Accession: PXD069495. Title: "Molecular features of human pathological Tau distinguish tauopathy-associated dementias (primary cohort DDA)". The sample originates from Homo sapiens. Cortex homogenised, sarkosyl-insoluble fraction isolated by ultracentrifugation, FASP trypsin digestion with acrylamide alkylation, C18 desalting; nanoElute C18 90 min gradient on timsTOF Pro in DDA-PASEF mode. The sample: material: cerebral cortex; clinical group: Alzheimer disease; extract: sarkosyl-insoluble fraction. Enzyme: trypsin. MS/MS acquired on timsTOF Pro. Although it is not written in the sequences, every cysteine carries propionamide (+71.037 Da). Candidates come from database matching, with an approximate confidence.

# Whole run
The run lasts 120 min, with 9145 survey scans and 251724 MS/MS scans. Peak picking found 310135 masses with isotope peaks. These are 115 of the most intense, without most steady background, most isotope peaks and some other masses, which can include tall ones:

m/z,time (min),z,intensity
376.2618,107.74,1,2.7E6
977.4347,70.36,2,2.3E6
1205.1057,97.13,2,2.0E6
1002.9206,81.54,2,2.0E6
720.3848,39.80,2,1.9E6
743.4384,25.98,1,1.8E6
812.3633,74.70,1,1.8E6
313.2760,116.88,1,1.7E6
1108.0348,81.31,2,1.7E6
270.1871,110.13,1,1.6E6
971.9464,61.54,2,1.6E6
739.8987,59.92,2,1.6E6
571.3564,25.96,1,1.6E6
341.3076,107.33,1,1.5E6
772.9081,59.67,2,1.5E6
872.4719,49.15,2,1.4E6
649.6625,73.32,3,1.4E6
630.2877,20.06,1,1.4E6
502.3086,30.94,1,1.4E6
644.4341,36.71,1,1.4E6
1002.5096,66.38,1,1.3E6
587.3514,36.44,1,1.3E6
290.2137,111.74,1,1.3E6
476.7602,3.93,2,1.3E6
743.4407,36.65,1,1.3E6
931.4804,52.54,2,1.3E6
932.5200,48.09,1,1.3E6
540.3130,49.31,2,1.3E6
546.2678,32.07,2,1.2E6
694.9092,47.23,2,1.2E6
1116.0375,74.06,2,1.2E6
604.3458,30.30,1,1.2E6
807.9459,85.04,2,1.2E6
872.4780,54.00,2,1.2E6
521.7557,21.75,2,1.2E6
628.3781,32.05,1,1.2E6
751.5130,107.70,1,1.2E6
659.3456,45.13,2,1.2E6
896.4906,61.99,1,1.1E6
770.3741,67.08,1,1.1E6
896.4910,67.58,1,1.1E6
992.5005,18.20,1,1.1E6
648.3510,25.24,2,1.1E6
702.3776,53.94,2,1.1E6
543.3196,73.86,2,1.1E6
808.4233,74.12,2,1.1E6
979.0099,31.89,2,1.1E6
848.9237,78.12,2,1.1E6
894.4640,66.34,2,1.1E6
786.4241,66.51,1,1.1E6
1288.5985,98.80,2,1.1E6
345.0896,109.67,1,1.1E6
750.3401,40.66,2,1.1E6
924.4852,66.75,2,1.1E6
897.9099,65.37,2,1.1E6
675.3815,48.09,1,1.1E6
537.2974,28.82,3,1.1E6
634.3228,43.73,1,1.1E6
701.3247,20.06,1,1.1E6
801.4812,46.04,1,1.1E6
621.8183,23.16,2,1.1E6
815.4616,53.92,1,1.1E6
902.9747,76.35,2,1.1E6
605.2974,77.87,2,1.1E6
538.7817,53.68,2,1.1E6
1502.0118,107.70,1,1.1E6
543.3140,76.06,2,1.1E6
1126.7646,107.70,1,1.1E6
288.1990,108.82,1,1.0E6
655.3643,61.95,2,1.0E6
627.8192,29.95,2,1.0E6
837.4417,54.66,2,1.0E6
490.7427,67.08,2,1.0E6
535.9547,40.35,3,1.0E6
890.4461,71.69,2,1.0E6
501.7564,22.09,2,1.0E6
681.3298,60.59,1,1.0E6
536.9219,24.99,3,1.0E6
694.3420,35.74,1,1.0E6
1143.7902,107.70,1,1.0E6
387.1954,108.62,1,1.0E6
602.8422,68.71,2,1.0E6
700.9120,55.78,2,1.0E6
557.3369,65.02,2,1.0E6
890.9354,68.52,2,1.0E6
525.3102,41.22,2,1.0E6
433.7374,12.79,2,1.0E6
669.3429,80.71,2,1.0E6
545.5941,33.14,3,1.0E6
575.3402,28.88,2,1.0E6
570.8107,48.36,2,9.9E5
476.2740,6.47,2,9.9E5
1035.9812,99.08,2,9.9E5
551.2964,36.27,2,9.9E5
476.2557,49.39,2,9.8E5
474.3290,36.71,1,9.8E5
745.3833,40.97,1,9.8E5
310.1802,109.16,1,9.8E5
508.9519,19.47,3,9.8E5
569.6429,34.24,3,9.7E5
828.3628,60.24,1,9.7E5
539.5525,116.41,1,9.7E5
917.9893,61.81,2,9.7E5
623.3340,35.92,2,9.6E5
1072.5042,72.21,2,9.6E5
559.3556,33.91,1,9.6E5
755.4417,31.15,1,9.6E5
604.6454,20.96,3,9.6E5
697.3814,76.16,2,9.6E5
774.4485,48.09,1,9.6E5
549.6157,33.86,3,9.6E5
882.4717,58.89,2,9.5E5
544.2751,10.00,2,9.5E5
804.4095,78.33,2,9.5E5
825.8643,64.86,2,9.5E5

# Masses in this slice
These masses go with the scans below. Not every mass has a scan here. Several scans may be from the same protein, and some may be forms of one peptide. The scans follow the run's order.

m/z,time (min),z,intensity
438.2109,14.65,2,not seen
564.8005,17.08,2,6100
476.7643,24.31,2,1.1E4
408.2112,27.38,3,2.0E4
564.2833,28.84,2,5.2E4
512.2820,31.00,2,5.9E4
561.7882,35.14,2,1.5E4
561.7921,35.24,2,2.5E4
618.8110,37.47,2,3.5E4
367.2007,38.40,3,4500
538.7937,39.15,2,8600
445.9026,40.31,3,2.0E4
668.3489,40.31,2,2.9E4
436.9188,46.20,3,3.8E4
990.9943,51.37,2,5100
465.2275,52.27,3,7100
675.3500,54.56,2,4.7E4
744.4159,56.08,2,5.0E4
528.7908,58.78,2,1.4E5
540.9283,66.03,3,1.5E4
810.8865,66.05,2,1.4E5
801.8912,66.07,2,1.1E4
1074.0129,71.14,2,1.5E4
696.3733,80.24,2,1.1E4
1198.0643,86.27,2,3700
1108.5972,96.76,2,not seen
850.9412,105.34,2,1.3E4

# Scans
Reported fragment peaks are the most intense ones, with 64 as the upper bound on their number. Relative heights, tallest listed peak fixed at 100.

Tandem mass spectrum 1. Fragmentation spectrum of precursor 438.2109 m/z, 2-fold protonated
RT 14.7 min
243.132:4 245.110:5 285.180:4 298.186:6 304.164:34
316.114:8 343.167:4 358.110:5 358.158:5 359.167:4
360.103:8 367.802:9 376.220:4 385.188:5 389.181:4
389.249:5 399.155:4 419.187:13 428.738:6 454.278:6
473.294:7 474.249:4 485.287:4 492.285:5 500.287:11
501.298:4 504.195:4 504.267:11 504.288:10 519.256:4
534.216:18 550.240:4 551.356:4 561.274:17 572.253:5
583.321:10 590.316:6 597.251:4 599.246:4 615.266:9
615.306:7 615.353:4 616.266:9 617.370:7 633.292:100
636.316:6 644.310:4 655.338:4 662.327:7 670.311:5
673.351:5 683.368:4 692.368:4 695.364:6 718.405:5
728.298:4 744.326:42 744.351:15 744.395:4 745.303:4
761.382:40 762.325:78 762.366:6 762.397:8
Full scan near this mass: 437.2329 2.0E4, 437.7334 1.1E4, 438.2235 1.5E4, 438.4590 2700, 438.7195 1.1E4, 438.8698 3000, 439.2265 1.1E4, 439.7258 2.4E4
Top candidate: IEVDDER
Assignment confidence: high
Source protein: Small ribosomal subunit protein eS6 (RPS6, P62753)
Peak annotations:
| m/z | ion |
|---|---|
| 243.132 | b2 |
| 304.164 | y2 |
| 360.103 | int(DDE) |
| 419.187 | y3 |
| 534.216 | y4 |
| 572.253 | b5 |
| 615.266 | y5-H2O |
| 616.266 | y5-NH3 |
| 633.292 | y5 |
| 744.326 | y6-H2O |
| 745.303 | y6-NH3 |
| 762.325 | y6 |

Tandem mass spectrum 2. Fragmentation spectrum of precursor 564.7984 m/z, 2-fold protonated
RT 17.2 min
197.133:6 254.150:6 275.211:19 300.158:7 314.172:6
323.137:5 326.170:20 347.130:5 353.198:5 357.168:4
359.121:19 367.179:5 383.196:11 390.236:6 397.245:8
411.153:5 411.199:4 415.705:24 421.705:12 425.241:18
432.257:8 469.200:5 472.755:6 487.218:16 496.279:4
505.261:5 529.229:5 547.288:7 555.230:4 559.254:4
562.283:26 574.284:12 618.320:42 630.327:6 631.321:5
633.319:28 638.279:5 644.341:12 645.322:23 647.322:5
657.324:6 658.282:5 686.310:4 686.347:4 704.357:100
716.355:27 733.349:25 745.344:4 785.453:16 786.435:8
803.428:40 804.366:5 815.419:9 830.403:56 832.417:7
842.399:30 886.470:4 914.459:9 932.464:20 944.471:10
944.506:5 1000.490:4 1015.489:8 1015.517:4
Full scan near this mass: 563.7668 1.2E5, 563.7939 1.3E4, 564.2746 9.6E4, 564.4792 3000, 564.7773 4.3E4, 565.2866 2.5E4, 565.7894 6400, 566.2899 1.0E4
Top candidate: DIPGLTDTTVP
Assignment confidence: very low
Source protein: Small ribosomal subunit protein eS6 (RPS6, P62753), if the peptide is right
Peak annotations:
| m/z | ion |
|---|---|
| 326.170 | b3 |
| 383.196 | b4 |
| 496.279 | b5 |
| 633.319 | y6 |
| 803.428 | y8 |
| 914.459 | b9 |

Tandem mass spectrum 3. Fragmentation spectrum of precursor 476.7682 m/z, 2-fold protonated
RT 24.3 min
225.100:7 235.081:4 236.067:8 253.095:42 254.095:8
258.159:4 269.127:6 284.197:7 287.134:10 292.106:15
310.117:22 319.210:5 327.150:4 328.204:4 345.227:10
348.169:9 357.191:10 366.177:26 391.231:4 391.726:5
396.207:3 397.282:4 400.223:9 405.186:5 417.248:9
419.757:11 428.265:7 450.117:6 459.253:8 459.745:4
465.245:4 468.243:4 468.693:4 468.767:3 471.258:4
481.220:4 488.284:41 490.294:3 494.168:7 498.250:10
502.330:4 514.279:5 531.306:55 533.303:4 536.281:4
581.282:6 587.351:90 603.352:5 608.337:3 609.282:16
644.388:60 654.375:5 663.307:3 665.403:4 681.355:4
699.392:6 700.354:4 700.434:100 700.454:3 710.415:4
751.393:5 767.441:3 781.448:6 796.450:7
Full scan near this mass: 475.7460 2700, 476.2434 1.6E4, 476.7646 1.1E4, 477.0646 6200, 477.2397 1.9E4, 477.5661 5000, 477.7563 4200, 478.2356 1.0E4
Top candidate: DHLVAIER
Assignment confidence: fairly high
Source protein: D-glutamate cyclase, mitochondrial (DGLUCY, Q7Z3D6)
Peak annotations:
| m/z | ion |
|---|---|
| 225.100 | a2 |
| 235.081 | b2-H2O |
| 253.095 | b2 |
| 284.197 | int(LVA) |
| 287.134 | y2-NH3 |
| 348.169 | b3-H2O |
| 366.177 | b3 |
| 397.282 | int(LVAI) |
| 400.223 | y3-NH3 |
| 417.248 | y3 |
| 465.245 | b4 |
| 468.243 | precursor-NH3^2 |
| 471.258 | y4-NH3 |
| 488.284 | y4 |
| 536.281 | b5 |
| 587.351 | y5 |
| 700.434 | y6 |

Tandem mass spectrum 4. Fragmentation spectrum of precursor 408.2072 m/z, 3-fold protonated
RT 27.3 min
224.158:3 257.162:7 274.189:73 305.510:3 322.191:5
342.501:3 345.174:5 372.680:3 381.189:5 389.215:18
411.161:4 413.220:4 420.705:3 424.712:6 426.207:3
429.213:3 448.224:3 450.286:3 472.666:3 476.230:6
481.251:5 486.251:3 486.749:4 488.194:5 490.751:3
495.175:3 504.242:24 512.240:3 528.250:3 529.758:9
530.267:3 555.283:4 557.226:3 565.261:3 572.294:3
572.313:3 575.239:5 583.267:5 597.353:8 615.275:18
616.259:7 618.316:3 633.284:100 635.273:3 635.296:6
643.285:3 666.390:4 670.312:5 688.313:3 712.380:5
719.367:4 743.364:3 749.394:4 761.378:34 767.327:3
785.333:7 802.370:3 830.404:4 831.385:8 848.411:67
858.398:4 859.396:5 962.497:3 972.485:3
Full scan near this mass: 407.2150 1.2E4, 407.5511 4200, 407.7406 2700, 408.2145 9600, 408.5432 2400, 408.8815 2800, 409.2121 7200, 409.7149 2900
Top candidate: FNLSKEDDVR
Assignment confidence: high
Source protein: Small ribosomal subunit protein eS6 (RPS6, P62753)
Peak annotations:
| m/z | ion |
|---|---|
| 257.162 | y2-NH3 |
| 274.189 | y2 |
| 345.174 | int(SKE) |
| 372.680 | y6-NH3^2 |
| 381.189 | y6^2 |
| 389.215 | y3 |
| 424.712 | y7^2 |
| 481.251 | y8^2 |
| 504.242 | y4 |
| 529.758 | y9-NH3^2 |
| 572.313 | b5-H2O |
| 615.275 | y5-H2O |
| 616.259 | y5-NH3 |
| 633.284 | y5 |
| 719.367 | b6 |
| 743.364 | y6-H2O |
| 761.378 | y6 |
| 830.404 | y7-H2O |
| 831.385 | y7-NH3 |
| 848.411 | y7 |

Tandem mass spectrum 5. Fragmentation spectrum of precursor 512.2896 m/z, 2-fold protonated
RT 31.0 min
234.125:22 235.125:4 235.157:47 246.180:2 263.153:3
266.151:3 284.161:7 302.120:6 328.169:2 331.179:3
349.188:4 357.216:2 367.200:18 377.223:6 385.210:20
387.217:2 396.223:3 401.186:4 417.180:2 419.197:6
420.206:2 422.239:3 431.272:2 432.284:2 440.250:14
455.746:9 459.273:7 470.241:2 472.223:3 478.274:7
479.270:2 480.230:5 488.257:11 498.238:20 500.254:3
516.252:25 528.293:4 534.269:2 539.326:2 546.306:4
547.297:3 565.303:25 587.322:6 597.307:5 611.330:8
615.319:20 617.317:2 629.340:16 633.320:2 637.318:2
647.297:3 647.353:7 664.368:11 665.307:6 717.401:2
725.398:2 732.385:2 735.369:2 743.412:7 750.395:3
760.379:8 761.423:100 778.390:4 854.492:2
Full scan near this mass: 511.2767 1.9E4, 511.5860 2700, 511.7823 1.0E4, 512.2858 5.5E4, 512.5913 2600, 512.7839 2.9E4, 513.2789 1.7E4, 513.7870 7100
Top candidate: [Delta:H(2)C(2)]-VHPVSTMVK
Assignment confidence: fairly high
Source protein: L-lactate dehydrogenase C chain (LDHC, P07864)
Peak annotations:
| m/z | ion |
|---|---|
| 235.157 | a2 |
| 246.180 | y2 |
| 263.153 | b2 |
| 266.151 | int(PVS-H2O) |
| 284.161 | int(PVS) |
| 377.223 | y3 |
| 385.210 | int(PVST) |
| 419.197 | int(VSTM) |
| 459.273 | b4 |
| 478.274 | y4 |
| 516.252 | int(PVSTM) |
| 528.293 | b5-H2O |
| 546.306 | b5 |
| 547.297 | y5-H2O |
| 565.303 | y5 |
| 615.319 | int(PVSTMV) |
| 629.340 | b6-H2O |
| 647.353 | b6 |
| 664.368 | y6 |
| 743.412 | y7-H2O |
| 750.395 | a7 |
| 760.379 | b7-H2O |
| 761.423 | y7 |
| 778.390 | b7 |

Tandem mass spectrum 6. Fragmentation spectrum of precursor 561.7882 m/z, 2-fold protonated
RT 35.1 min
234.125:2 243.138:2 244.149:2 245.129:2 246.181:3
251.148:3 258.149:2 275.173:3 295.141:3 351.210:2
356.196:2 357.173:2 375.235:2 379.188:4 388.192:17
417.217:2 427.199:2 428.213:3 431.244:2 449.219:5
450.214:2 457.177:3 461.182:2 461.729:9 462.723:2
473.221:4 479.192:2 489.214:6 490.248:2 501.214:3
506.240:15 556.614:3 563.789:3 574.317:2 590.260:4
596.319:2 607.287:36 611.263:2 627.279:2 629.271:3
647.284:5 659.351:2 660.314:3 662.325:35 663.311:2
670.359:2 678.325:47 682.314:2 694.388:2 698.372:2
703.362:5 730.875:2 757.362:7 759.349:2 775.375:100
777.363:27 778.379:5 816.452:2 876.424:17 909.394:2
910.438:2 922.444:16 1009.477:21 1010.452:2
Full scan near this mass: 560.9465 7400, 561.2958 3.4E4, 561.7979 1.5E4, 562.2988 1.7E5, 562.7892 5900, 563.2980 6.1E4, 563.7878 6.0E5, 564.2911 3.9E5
Top candidate: ISFPATGCQK
Assignment confidence: high
Source protein: Small ribosomal subunit protein eS6 (RPS6, P62753)
Peak annotations:
| m/z | ion |
|---|---|
| 245.129 | int(FP) |
| 275.173 | y2 |
| 295.141 | y5-H2O^2 |
| 379.188 | y7-H2O^2 |
| 388.192 | y7^2 |
| 417.217 | int(FPAT) |
| 449.219 | y3 |
| 461.182 | int(TGCQ) |
| 461.729 | y8^2 |
| 489.214 | y4-NH3 |
| 501.214 | int(PATGC) |
| 506.240 | y4 |
| 590.260 | y5-NH3 |
| 607.287 | y5 |
| 629.271 | int(PATGCQ) |
| 660.314 | y6-H2O |
| 678.325 | y6 |
| 757.362 | y7-H2O |
| 775.375 | y7 |
| 922.444 | y8 |
| 1009.477 | y9 |

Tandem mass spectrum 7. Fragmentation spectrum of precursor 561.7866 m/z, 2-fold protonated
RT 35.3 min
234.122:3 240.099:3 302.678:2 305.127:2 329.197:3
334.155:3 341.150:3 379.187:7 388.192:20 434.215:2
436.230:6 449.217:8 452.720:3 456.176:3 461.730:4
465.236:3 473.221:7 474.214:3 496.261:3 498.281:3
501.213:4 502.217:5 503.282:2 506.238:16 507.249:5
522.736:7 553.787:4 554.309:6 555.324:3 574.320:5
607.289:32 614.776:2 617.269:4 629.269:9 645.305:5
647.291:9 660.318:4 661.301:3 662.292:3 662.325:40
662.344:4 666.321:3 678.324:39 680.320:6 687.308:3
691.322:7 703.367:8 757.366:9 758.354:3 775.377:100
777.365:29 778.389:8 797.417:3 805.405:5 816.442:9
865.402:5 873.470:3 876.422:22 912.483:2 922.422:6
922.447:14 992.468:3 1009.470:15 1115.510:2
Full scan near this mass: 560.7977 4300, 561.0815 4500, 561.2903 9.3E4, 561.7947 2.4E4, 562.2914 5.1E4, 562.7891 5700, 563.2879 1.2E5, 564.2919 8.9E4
The same precursor as scan 6 and at about the same time. The peaks in common include scan 6's y4, y5, y6, y7, y7^2, y8, y8^2 and y9.
Top candidate: ISFPATGCQK
Assignment confidence: high
Source protein: Small ribosomal subunit protein eS6 (RPS6, P62753)
Peak annotations:
| m/z | ion |
|---|---|
| 379.187 | y7-H2O^2 |
| 388.192 | y7^2 |
| 449.217 | y3 |
| 452.720 | y8-H2O^2 |
| 461.730 | y8^2 |
| 501.213 | int(PATGC) |
| 506.238 | y4 |
| 607.289 | y5 |
| 629.269 | int(PATGCQ) |
| 660.318 | y6-H2O |
| 661.301 | y6-NH3 |
| 678.324 | y6 |
| 757.366 | y7-H2O |
| 758.354 | y7-NH3 |
| 775.377 | y7 |
| 922.447 | y8 |
| 1009.470 | y9 |

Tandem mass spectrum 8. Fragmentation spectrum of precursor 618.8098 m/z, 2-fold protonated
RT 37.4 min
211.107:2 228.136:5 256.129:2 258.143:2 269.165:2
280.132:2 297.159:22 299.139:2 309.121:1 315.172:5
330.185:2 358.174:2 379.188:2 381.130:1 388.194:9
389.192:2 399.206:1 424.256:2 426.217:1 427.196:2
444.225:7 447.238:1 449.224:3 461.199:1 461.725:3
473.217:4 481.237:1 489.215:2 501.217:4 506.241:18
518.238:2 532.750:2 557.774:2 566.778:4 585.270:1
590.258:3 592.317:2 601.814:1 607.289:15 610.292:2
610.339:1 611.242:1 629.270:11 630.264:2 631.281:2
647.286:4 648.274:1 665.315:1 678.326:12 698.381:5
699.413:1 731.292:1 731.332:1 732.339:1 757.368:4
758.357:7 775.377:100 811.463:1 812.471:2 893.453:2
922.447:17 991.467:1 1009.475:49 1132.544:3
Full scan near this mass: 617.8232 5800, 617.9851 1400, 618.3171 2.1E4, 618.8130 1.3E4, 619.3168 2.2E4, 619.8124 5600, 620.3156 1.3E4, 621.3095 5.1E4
Relative to scan 6, the neutral mass is about 114.04 Da heavier. The peaks in common include that scan's y4, y5, y6, y7, y7^2, y8, y8^2 and y9.
Top candidate: NISFPATGCQK
Assignment confidence: high
Source protein: Small ribosomal subunit protein eS6 (RPS6, P62753)
Peak annotations:
| m/z | ion |
|---|---|
| 211.107 | b2-NH3 |
| 228.136 | b2 |
| 258.143 | y2-NH3 |
| 297.159 | b3-H2O |
| 315.172 | b3 |
| 379.188 | y7-H2O^2 |
| 388.194 | y7^2 |
| 444.225 | b4-H2O |
| 449.224 | y3 |
| 461.725 | y8^2 |
| 489.215 | y4-NH3 |
| 501.217 | int(PATGC) |
| 506.241 | y4 |
| 590.258 | y5-NH3 |
| 607.289 | y5 |
| 610.292 | precursor-NH3^2 |
| 629.270 | int(PATGCQ) |
| 678.326 | y6 |
| 757.368 | y7-H2O |
| 758.357 | y7-NH3 |
| 775.377 | y7 |
| 922.447 | y8 |
| 991.467 | y9-H2O |
| 1009.475 | y9 |

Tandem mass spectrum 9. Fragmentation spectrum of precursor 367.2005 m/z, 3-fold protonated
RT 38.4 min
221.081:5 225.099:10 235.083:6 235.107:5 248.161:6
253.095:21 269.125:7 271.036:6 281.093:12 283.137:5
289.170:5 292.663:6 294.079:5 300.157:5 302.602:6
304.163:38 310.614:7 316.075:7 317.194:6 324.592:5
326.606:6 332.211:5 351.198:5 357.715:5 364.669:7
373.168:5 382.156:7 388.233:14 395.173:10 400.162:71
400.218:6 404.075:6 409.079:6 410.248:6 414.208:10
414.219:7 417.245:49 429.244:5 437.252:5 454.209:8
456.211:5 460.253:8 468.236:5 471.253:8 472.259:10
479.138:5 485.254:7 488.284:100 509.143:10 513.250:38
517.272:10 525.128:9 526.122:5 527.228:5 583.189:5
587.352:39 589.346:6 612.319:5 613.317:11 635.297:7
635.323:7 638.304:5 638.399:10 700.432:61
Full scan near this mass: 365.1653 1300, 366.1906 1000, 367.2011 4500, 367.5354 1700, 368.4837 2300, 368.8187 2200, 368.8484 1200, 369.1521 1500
Against scan 3, this peptide measures about 147.06 Da heavier. Shared peaks include scan 3's y3, y4, y5 and y6. Shifted by that mass: that scan's b2 to 400.162 (b3 here).
Top candidate: FDHLVAIER
Assignment confidence: high
Source protein: D-glutamate cyclase, mitochondrial (DGLUCY, Q7Z3D6)
Peak annotations:
| m/z | ion |
|---|---|
| 225.099 | int(DH-CO) |
| 235.107 | a2 |
| 253.095 | int(DH) |
| 304.163 | y2 |
| 382.156 | b3-H2O |
| 400.162 | b3 |
| 400.218 | y3-NH3 |
| 410.248 | y7-H2O^2 |
| 417.245 | y3 |
| 471.253 | y4-NH3 |
| 485.254 | a4 |
| 488.284 | y4 |
| 513.250 | b4 |
| 587.352 | y5 |
| 612.319 | b5 |
| 700.432 | y6 |

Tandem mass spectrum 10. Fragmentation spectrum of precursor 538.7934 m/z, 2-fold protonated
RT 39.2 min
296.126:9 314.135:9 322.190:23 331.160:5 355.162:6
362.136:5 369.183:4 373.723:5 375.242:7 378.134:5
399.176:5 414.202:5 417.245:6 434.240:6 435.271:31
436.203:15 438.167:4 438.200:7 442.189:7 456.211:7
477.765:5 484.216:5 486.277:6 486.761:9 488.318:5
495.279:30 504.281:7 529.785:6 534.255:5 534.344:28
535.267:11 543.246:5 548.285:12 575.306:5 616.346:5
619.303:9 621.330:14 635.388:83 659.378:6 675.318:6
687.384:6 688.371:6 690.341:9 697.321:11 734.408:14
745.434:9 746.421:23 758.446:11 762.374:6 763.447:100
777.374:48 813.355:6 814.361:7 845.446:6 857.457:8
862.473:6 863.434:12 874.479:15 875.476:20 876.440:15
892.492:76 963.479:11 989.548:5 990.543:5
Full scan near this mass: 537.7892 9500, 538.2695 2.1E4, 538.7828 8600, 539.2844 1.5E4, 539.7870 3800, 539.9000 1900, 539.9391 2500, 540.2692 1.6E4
Top candidate: SPEQTVIFR
Assignment confidence: high
Source protein: von Willebrand factor A domain-containing protein 5A (VWA5A, O00534)
Peak annotations:
| m/z | ion |
|---|---|
| 296.126 | b3-H2O |
| 314.135 | b3 |
| 322.190 | y2 |
| 355.162 | int(PEQ) |
| 414.202 | a4 |
| 435.271 | y3 |
| 442.189 | b4 |
| 456.211 | int(PEQT) |
| 486.277 | y8-H2O^2 |
| 486.761 | y8-NH3^2 |
| 495.279 | y8^2 |
| 529.785 | precursor-H2O^2 |
| 534.344 | y4 |
| 543.246 | b5 |
| 635.388 | y5 |
| 745.434 | y6-H2O |
| 746.421 | y6-NH3 |
| 763.447 | y6 |
| 874.479 | y7-H2O |
| 875.476 | y7-NH3 |
| 892.492 | y7 |
| 989.548 | y8 |
| 990.543 | y8 13C |

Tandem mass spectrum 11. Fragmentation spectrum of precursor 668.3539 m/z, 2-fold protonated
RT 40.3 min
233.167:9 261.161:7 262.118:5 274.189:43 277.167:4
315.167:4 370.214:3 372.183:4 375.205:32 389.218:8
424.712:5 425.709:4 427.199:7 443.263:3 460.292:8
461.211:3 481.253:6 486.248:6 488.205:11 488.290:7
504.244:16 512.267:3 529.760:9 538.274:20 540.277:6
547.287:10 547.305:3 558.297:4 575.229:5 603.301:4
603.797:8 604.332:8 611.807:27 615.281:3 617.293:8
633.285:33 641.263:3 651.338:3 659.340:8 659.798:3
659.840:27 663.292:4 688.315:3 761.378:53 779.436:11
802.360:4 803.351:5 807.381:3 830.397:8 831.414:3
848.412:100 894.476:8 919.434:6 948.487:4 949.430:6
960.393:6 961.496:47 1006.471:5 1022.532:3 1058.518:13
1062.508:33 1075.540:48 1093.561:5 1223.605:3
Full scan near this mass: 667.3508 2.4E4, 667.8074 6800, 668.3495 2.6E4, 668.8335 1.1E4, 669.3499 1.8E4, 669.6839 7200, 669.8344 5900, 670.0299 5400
Against scan 4, the neutral mass is about 113.09 Da heavier. Recurring here: that scan's y2, y3, y4, y5, y6, y7, y7^2 and y8^2.
Top candidate: LFNLSKEDDVR
Assignment confidence: high
Source protein: Small ribosomal subunit protein eS6 (RPS6, P62753)
Peak annotations:
| m/z | ion |
|---|---|
| 233.167 | a2 |
| 261.161 | b2 |
| 262.118 | int(FN) |
| 274.189 | y2 |
| 315.167 | int(NLS) |
| 372.183 | y3-NH3 |
| 375.205 | b3 |
| 389.218 | y3 |
| 424.712 | y7^2 |
| 443.263 | int(NLSK) |
| 460.292 | a4 |
| 481.253 | y8^2 |
| 488.290 | b4 |
| 504.244 | y4 |
| 529.760 | y9-NH3^2 |
| 538.274 | y9^2 |
| 558.297 | b5-NH3 |
| 603.301 | y10-NH3^2 |
| 611.807 | y10^2 |
| 615.281 | y5-H2O |
| 633.285 | y5 |
| 659.340 | precursor-H2O^2 |
| 659.840 | precursor-NH3^2 |
| 761.378 | y6 |
| 830.397 | y7-H2O |
| 848.412 | y7 |
| 961.496 | y8 |
| 1058.518 | y9-NH3 |
| 1062.508 | b9 |
| 1075.540 | y9 |

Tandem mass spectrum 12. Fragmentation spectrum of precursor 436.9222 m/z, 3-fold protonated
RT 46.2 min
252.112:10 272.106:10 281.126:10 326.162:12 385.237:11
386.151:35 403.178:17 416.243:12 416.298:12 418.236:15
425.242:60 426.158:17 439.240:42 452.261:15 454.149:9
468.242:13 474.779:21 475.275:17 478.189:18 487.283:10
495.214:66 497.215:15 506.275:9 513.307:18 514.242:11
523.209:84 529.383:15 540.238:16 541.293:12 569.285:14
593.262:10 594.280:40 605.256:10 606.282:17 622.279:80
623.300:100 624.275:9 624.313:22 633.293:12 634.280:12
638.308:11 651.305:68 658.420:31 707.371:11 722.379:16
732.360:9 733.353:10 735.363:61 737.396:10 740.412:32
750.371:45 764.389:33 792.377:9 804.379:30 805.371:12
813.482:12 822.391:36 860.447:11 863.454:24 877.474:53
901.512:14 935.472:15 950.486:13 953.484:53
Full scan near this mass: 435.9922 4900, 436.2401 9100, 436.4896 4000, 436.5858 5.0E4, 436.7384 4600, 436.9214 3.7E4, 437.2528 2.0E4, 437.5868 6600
Top candidate: unidentified

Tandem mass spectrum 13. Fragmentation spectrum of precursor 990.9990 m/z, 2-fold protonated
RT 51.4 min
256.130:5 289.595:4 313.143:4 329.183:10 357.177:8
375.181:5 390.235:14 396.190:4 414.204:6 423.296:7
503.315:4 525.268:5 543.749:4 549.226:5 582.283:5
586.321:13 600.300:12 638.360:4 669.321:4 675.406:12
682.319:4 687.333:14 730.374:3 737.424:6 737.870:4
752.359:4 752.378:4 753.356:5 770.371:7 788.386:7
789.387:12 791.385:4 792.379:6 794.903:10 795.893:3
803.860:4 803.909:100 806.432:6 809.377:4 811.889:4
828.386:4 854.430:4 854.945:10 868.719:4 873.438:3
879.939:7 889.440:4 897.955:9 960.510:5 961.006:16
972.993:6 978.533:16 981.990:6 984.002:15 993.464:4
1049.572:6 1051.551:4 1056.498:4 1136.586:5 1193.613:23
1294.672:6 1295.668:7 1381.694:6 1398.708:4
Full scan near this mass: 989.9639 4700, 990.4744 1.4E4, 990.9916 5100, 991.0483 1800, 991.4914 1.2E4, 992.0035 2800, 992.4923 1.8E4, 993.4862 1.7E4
Top candidate: SVSTPQSTGSAATMTALAATK
Assignment confidence: high
Source protein: Synergin gamma (SYNRG, Q9UMZ2)
Peak annotations:
| m/z | ion |
|---|---|
| 256.130 | b3-H2O |
| 357.177 | b4-H2O |
| 375.181 | b4 |
| 390.235 | y4 |
| 503.315 | y5 |
| 582.283 | b6-H2O |
| 600.300 | b6 |
| 669.321 | b7-H2O |
| 675.406 | y7 |
| 687.333 | b7 |
| 770.371 | b8-H2O |
| 788.386 | b8 |
| 794.903 | y17-H2O^2 |
| 803.909 | y17^2 |
| 806.432 | y8 |
| 828.386 | b9-NH3 |
| 854.430 | y18^2 |
| 889.440 | y19-NH3^2 |
| 897.955 | y19^2 |
| 960.510 | y10-H2O |
| 978.533 | y10 |
| 981.990 | precursor-H2O^2 |
| 1049.572 | y11 |
| 1056.498 | b12-H2O |
| 1136.586 | y12 |
| 1193.613 | y13 |
| 1294.672 | y14 |
| 1295.668 | y14 13C |
| 1381.694 | y15 |

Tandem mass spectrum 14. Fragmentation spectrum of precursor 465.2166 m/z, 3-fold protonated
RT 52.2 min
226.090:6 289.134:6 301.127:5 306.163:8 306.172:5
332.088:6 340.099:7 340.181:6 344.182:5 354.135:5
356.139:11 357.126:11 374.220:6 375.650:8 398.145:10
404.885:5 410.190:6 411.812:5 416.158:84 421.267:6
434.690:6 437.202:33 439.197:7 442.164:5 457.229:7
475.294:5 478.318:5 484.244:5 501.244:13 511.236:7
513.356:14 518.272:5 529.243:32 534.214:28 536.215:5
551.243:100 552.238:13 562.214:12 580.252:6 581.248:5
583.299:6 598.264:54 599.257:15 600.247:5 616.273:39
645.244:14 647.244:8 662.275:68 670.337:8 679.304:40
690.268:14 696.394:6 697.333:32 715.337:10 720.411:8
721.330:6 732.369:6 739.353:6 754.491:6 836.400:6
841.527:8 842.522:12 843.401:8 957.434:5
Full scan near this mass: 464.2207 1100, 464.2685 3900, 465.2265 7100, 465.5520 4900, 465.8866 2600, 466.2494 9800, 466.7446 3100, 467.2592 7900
Top candidate: DYHISVQNMMR
Assignment confidence: high
Source protein: ATP synthase peripheral stalk subunit b, mitochondrial (ATP5PB, P24539)
Peak annotations:
| m/z | ion |
|---|---|
| 289.134 | y2-NH3 |
| 306.163 | y2 |
| 398.145 | b3-H2O |
| 416.158 | b3 |
| 437.202 | y3 |
| 501.244 | a4 |
| 511.236 | b4-H2O |
| 529.243 | b4 |
| 534.214 | y4-NH3 |
| 551.243 | y4 |
| 598.264 | b5-H2O |
| 616.273 | b5 |
| 662.275 | y5-NH3 |
| 679.304 | y5 |
| 697.333 | b6-H2O |
| 715.337 | b6 |
| 843.401 | b7 |
| 957.434 | b8 |

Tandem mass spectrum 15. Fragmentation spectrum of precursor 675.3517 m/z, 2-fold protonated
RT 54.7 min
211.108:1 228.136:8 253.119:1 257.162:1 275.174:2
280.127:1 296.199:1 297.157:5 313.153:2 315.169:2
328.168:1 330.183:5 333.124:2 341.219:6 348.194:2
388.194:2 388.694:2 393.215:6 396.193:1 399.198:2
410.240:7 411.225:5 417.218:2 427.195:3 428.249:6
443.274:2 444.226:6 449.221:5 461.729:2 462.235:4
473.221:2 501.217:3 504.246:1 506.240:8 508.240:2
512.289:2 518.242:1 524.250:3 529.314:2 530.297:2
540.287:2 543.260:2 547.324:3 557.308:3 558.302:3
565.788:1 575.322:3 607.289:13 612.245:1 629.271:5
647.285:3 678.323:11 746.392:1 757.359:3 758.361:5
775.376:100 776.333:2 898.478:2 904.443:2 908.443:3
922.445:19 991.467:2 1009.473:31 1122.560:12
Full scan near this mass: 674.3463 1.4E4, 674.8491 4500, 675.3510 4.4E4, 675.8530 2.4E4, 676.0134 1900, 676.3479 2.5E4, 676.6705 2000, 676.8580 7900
Relative to scan 8, this peptide measures about 113.08 Da heavier. Recurring here: scan 8's y4, y5, y6, y7, y7^2, y8, y8^2 and y9. Shifted by that mass: that scan's b2 to 341.219 (b3 here), b3 to 428.249 (b4 here).
Top candidate: LNISFPATGCQK
Assignment confidence: high
Source protein: Small ribosomal subunit protein eS6 (RPS6, P62753)
Peak annotations:
| m/z | ion |
|---|---|
| 211.108 | b2-NH3 |
| 228.136 | b2 |
| 257.162 | y2-H2O |
| 275.174 | y2 |
| 297.157 | int(NIS-H2O) |
| 315.169 | int(NIS) |
| 330.183 | int(ISF-H2O) |
| 333.124 | int(TGC) |
| 341.219 | b3 |
| 348.194 | int(ISF) |
| 388.194 | y7^2 |
| 410.240 | b4-H2O |
| 411.225 | b4-NH3 |
| 428.249 | b4 |
| 449.221 | y3 |
| 461.729 | y8^2 |
| 462.235 | int(NISF) |
| 501.217 | int(PATGC) |
| 506.240 | y4 |
| 547.324 | a5 |
| 557.308 | b5-H2O |
| 558.302 | b5-NH3 |
| 575.322 | b5 |
| 607.289 | y5 |
| 629.271 | int(PATGCQ) |
| 678.323 | y6 |
| 757.359 | y7-H2O |
| 758.361 | y7-NH3 |
| 775.376 | y7 |
| 904.443 | y8-H2O |
| 922.445 | y8 |
| 991.467 | y9-H2O |
| 1009.473 | y9 |
| 1122.560 | y10 |

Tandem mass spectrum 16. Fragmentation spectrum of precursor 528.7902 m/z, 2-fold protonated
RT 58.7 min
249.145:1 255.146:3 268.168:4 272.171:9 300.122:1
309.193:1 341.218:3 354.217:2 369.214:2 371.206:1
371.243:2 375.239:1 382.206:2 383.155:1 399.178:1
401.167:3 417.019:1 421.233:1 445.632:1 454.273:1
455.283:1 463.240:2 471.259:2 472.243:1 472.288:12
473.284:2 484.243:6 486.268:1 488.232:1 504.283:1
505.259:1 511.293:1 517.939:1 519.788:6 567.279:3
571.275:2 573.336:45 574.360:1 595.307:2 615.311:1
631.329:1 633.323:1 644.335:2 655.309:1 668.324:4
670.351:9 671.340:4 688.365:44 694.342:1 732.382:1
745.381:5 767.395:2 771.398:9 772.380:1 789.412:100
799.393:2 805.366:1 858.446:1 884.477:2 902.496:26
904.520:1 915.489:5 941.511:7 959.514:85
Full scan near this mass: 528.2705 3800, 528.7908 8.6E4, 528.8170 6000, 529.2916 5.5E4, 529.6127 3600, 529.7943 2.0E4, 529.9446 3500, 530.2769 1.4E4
Top candidate: PGLTDTTVPR
Assignment confidence: high
Source protein: Small ribosomal subunit protein eS6 (RPS6, P62753)
Peak annotations:
| m/z | ion |
|---|---|
| 255.146 | y2-NH3 |
| 268.168 | b3 |
| 272.171 | y2 |
| 341.218 | a4 |
| 354.217 | y3-NH3 |
| 369.214 | b4 |
| 371.243 | y3 |
| 454.273 | y4-H2O |
| 471.259 | y9-H2O^2 |
| 472.288 | y4 |
| 484.243 | b5 |
| 519.788 | precursor-H2O^2 |
| 567.279 | b6-H2O |
| 573.336 | y5 |
| 668.324 | b7-H2O |
| 670.351 | y6-H2O |
| 671.340 | y6-NH3 |
| 688.365 | y6 |
| 767.395 | b8-H2O |
| 771.398 | y7-H2O |
| 772.380 | y7-NH3 |
| 789.412 | y7 |
| 884.477 | y8-H2O |
| 902.496 | y8 |
| 941.511 | y9-H2O |
| 959.514 | y9 |

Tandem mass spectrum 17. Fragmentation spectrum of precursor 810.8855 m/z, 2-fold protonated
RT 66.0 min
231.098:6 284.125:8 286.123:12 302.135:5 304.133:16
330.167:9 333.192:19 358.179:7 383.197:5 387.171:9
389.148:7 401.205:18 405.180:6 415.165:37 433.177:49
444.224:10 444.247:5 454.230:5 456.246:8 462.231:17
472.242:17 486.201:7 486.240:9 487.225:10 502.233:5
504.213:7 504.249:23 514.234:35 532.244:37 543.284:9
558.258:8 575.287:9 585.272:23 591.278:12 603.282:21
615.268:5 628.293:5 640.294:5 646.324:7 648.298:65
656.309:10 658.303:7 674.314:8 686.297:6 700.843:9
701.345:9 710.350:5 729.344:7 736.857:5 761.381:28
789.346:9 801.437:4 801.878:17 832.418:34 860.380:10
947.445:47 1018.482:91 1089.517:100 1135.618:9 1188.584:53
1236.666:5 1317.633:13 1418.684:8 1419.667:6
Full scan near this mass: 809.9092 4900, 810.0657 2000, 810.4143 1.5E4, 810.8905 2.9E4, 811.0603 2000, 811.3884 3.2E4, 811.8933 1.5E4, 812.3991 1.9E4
Top candidate: MATEVAADALGEEWK
Assignment confidence: high
Source protein: Small ribosomal subunit protein eS6 (RPS6, P62753)
Peak annotations:
| m/z | ion |
|---|---|
| 231.098 | int(TE) |
| 284.125 | int(ATE-H2O) |
| 286.123 | b3-H2O |
| 302.135 | int(ATE) |
| 304.133 | b3 |
| 330.167 | int(TEV) |
| 333.192 | y2 |
| 401.205 | int(ATEV) |
| 405.180 | a4 |
| 415.165 | b4-H2O |
| 433.177 | b4 |
| 444.224 | y3-H2O |
| 462.231 | y3 |
| 504.249 | a5 |
| 514.234 | b5-H2O |
| 532.244 | b5 |
| 575.287 | a6 |
| 585.272 | b6-H2O |
| 591.278 | y4 |
| 603.282 | b6 |
| 646.324 | a7 |
| 648.298 | y5 |
| 656.309 | b7-H2O |
| 674.314 | b7 |
| 700.843 | y13-H2O^2 |
| 701.345 | y13-H2O^2 13C |
| 736.857 | y14-NH3^2 |
| 761.381 | y6 |
| 789.346 | b8 |
| 801.878 | precursor-H2O^2 |
| 832.418 | y7 |
| 860.380 | b9 |
| 947.445 | y8 |
| 1018.482 | y9 |
| 1089.517 | y10 |
| 1188.584 | y11 |
| 1317.633 | y12 |
| 1418.684 | y13 |

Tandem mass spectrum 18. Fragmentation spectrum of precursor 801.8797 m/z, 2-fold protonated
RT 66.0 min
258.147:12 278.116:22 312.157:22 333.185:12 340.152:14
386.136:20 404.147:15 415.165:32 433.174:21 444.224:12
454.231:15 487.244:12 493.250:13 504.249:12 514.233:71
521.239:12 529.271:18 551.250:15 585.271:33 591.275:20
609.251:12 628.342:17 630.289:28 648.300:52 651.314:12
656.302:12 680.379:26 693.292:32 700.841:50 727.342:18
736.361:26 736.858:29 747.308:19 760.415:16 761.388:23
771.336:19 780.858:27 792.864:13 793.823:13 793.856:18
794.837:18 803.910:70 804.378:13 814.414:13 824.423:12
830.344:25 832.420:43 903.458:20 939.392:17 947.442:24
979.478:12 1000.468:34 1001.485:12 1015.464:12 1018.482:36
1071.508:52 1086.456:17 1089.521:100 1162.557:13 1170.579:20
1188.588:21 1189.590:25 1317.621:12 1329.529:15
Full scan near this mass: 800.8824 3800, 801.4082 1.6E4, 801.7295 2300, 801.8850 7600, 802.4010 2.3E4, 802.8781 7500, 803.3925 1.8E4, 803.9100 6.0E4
Against scan 17, the neutral mass is about 18.01 Da lighter. The peaks in common include scan 17's y5, y6, y7, y8, y9, y10, y11 and y12. Shifted by that mass: that scan's b4 to 415.165, b5 to 514.233, b6 to 585.271, b7 to 656.302, b8 to 771.336.
Top candidate: MAT[Dehydrated]EVAADALGEEWK
Assignment confidence: medium
Source protein: Small ribosomal subunit protein eS6 (RPS6, P62753), if the peptide is right
Peak annotations:
| m/z | ion |
|---|---|
| 312.157 | int(T[Dehydrated]EV) |
| 415.165 | b4 |
| 444.224 | y3-H2O |
| 514.233 | b5 |
| 585.271 | b6 |
| 591.275 | y4 |
| 630.289 | y5-H2O |
| 648.300 | y5 |
| 656.302 | b7 |
| 700.841 | y13^2 |
| 727.342 | y14-H2O^2 |
| 736.361 | y14^2 |
| 736.858 | y14^2 13C |
| 761.388 | y6 |
| 771.336 | b8 |
| 792.864 | precursor-H2O^2 |
| 814.414 | y7-H2O |
| 832.420 | y7 |
| 947.442 | y8 |
| 1000.468 | y9-H2O |
| 1018.482 | y9 |
| 1071.508 | y10-H2O |
| 1089.521 | y10 |
| 1170.579 | y11-H2O |
| 1188.588 | y11 |
| 1189.590 | y11 13C |
| 1317.621 | y12 |

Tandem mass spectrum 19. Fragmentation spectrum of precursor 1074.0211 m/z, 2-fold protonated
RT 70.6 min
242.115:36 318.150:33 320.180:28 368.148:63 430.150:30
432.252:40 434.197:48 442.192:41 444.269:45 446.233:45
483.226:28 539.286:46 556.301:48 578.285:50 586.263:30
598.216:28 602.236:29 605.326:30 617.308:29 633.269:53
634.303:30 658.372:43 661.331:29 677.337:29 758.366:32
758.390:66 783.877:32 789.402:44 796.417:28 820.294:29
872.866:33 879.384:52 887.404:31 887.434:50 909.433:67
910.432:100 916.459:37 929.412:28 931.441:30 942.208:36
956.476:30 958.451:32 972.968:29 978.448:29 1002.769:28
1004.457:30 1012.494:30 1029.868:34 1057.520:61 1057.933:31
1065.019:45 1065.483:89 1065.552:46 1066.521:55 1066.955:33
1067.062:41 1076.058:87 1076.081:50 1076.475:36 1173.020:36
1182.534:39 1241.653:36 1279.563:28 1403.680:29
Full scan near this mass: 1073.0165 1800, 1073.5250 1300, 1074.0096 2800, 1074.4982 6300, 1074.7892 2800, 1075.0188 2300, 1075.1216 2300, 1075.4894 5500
Top candidate: SLEPQEIADVSVQMCSPSR
Assignment confidence: fairly high
Source protein: Protein ILRUN (ILRUN, Q9H6K1)
Peak annotations:
| m/z | ion |
|---|---|
| 446.233 | y4 |
| 879.384 | y7 |
| 909.433 | y16^2 |
| 978.448 | y8 |
| 1065.019 | precursor-H2O^2 |
| 1065.483 | y9 |
| 1279.563 | y11 |

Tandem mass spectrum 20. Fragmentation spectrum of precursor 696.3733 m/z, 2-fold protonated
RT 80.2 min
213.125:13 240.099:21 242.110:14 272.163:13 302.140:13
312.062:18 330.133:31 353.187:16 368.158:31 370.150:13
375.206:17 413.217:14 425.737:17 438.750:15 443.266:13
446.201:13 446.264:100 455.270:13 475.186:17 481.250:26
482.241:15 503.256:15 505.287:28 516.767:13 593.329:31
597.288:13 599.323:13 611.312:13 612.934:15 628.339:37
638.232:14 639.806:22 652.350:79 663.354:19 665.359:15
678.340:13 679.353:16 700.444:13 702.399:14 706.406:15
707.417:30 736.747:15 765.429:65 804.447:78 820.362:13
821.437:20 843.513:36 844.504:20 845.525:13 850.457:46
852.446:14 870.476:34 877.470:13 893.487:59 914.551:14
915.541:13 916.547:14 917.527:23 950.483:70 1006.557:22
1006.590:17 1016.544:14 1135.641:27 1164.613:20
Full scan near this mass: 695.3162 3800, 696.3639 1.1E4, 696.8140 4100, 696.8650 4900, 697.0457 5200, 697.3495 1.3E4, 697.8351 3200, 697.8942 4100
Top candidate: EQQLQIFNLMK
Assignment confidence: high
Source protein: Regulator of G-protein signaling 12 (RGS12, O14924)
Peak annotations:
| m/z | ion |
|---|---|
| 240.099 | b2-H2O |
| 368.158 | b3-H2O |
| 375.206 | int(IFN) |
| 481.250 | b4-H2O |
| 505.287 | y4 |
| 652.350 | y5 |
| 765.429 | y6 |
| 893.487 | y7 |
| 1006.590 | y8 |

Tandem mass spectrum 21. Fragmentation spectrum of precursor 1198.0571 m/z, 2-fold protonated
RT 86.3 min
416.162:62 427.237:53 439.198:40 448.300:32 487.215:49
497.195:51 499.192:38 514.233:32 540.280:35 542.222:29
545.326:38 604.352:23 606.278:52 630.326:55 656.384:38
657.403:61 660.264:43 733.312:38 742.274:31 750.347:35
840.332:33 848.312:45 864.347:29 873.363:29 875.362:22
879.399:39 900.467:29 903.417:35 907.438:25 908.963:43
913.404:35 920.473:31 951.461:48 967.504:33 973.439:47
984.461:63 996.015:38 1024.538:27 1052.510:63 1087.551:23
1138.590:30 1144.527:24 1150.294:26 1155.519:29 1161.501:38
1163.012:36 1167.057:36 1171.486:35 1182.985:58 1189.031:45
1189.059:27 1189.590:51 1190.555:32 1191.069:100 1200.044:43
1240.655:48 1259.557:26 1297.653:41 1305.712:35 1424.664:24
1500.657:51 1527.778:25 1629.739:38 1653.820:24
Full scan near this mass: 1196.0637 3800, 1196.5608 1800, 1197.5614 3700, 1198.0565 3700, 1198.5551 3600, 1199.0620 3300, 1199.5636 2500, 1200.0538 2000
Top candidate: YEFGACTGSLASLEQYSEQLK
Assignment confidence: low
Source protein: D-glutamate cyclase, mitochondrial (DGLUCY, Q7Z3D6), if the peptide is right
Peak annotations:
| m/z | ion |
|---|---|
| 497.195 | b4 |
| 742.274 | b6 |
| 750.347 | y6-NH3 |
| 1171.486 | b11 |
| 1189.059 | precursor-H2O^2 |
| 1500.657 | b14 |
| 1653.820 | y15 |

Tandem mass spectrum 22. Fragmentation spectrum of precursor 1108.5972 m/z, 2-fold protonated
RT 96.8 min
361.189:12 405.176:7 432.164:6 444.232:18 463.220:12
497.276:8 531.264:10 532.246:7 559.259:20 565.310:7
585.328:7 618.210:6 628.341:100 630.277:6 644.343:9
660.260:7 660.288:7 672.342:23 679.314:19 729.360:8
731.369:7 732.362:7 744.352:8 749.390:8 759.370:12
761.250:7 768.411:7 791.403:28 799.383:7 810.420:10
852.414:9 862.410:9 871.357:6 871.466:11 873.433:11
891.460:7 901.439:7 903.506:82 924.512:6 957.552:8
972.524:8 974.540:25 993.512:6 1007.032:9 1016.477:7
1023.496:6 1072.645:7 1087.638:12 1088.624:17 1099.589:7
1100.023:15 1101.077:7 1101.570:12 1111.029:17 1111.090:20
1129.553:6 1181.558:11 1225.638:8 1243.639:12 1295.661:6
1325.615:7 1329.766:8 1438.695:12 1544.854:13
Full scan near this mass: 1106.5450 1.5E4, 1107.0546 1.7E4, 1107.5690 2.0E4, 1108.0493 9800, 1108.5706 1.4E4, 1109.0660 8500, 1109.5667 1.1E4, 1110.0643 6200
Top candidate: LMQADLGGTEILAPLQNIYR
Assignment confidence: high
Source protein: von Willebrand factor A domain-containing protein 5A (VWA5A, O00534)
Peak annotations:
| m/z | ion |
|---|---|
| 444.232 | b4 |
| 531.264 | a5 |
| 559.259 | b5 |
| 565.310 | y4 |
| 644.343 | a6 |
| 672.342 | b6 |
| 729.360 | b7 |
| 903.506 | y7 |
| 974.540 | y8 |
| 1016.477 | b10 |
| 1087.638 | y9 |
| 1099.589 | precursor-H2O^2 |
| 1101.570 | a11 |
| 1129.553 | b11 |
| 1225.638 | b12-NH3 |
| 1295.661 | b13-H2O |
| 1329.766 | y11 |
| 1544.854 | y14 |
Probable second peptide in the scan: DLYANTVLSGGTTMYPGIADR (2+), giving b4 463.220, y6 628.341, y9 1023.496, y13 1325.615

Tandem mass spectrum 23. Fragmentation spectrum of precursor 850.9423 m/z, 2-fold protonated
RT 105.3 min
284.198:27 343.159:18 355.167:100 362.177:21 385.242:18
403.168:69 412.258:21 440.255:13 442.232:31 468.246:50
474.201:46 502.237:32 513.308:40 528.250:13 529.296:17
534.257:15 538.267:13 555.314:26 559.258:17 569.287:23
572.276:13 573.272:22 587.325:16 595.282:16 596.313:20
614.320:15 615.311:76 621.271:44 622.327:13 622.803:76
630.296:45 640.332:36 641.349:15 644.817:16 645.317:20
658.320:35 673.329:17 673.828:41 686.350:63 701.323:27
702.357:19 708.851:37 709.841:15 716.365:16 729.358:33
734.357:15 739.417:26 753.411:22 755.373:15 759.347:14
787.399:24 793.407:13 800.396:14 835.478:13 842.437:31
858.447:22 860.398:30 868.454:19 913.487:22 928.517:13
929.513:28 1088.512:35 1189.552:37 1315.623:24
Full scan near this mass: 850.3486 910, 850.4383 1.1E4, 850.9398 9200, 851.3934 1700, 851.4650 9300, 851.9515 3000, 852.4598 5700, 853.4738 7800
Top candidate: unassigned

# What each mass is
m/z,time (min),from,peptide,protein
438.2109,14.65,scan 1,IEVDDER,RPS6
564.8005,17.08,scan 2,DIPGLTDTTVP (only a guess),"RPS6, if the peptide is right"
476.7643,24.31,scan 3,DHLVAIER,DGLUCY
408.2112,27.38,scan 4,FNLSKEDDVR,RPS6
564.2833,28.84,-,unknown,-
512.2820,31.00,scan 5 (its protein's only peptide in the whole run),[Delta:H(2)C(2)]-VHPVSTMVK,LDHC (rests on one peptide)
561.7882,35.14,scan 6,ISFPATGCQK,RPS6
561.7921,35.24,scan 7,ISFPATGCQK,RPS6
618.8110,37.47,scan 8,NISFPATGCQK,RPS6
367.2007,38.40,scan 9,FDHLVAIER,DGLUCY
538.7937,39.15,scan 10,SPEQTVIFR,VWA5A
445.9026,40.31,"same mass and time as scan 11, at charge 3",LFNLSKEDDVR,RPS6
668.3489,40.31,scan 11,LFNLSKEDDVR,RPS6
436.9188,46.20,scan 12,unknown,-
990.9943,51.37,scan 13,SVSTPQSTGSAATMTALAATK,SYNRG
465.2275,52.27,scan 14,DYHISVQNMMR,ATP5PB
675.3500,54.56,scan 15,LNISFPATGCQK,RPS6
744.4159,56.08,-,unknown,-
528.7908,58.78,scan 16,PGLTDTTVPR,RPS6
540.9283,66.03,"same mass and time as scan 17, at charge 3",MATEVAADALGEEWK,RPS6
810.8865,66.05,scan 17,MATEVAADALGEEWK,RPS6
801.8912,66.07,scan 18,MAT[Dehydrated]EVAADALGEEWK (uncertain),"RPS6, if the peptide is right"
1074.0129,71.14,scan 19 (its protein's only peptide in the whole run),SLEPQEIADVSVQMCSPSR,ILRUN (rests on one peptide)
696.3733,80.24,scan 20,EQQLQIFNLMK,RGS12
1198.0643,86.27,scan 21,YEFGACTGSLASLEQYSEQLK (uncertain),"DGLUCY, if the peptide is right"
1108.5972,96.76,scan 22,LMQADLGGTEILAPLQNIYR,VWA5A
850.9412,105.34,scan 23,unknown,-

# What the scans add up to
- Scans 1, 4, 6, 7, 8, 11, 15, 16 and 17: 8 peptides of Small ribosomal subunit protein eS6 (RPS6, P62753). These scans cover residues 3-14, 16-22, 32-46, 122-131 and 144-154 of its 249 residues. Scans 2 and 18 may belong here too.
- Scans 3 and 9: 2 peptides of D-glutamate cyclase, mitochondrial (DGLUCY, Q7Z3D6). These scans cover residues 428-436 of its 616 residues. Scan 21 may belong here too.
- Scans 10 and 22: 2 peptides of von Willebrand factor A domain-containing protein 5A (VWA5A, O00534). These scans cover residues 359-378 and 485-493 of its 786 residues.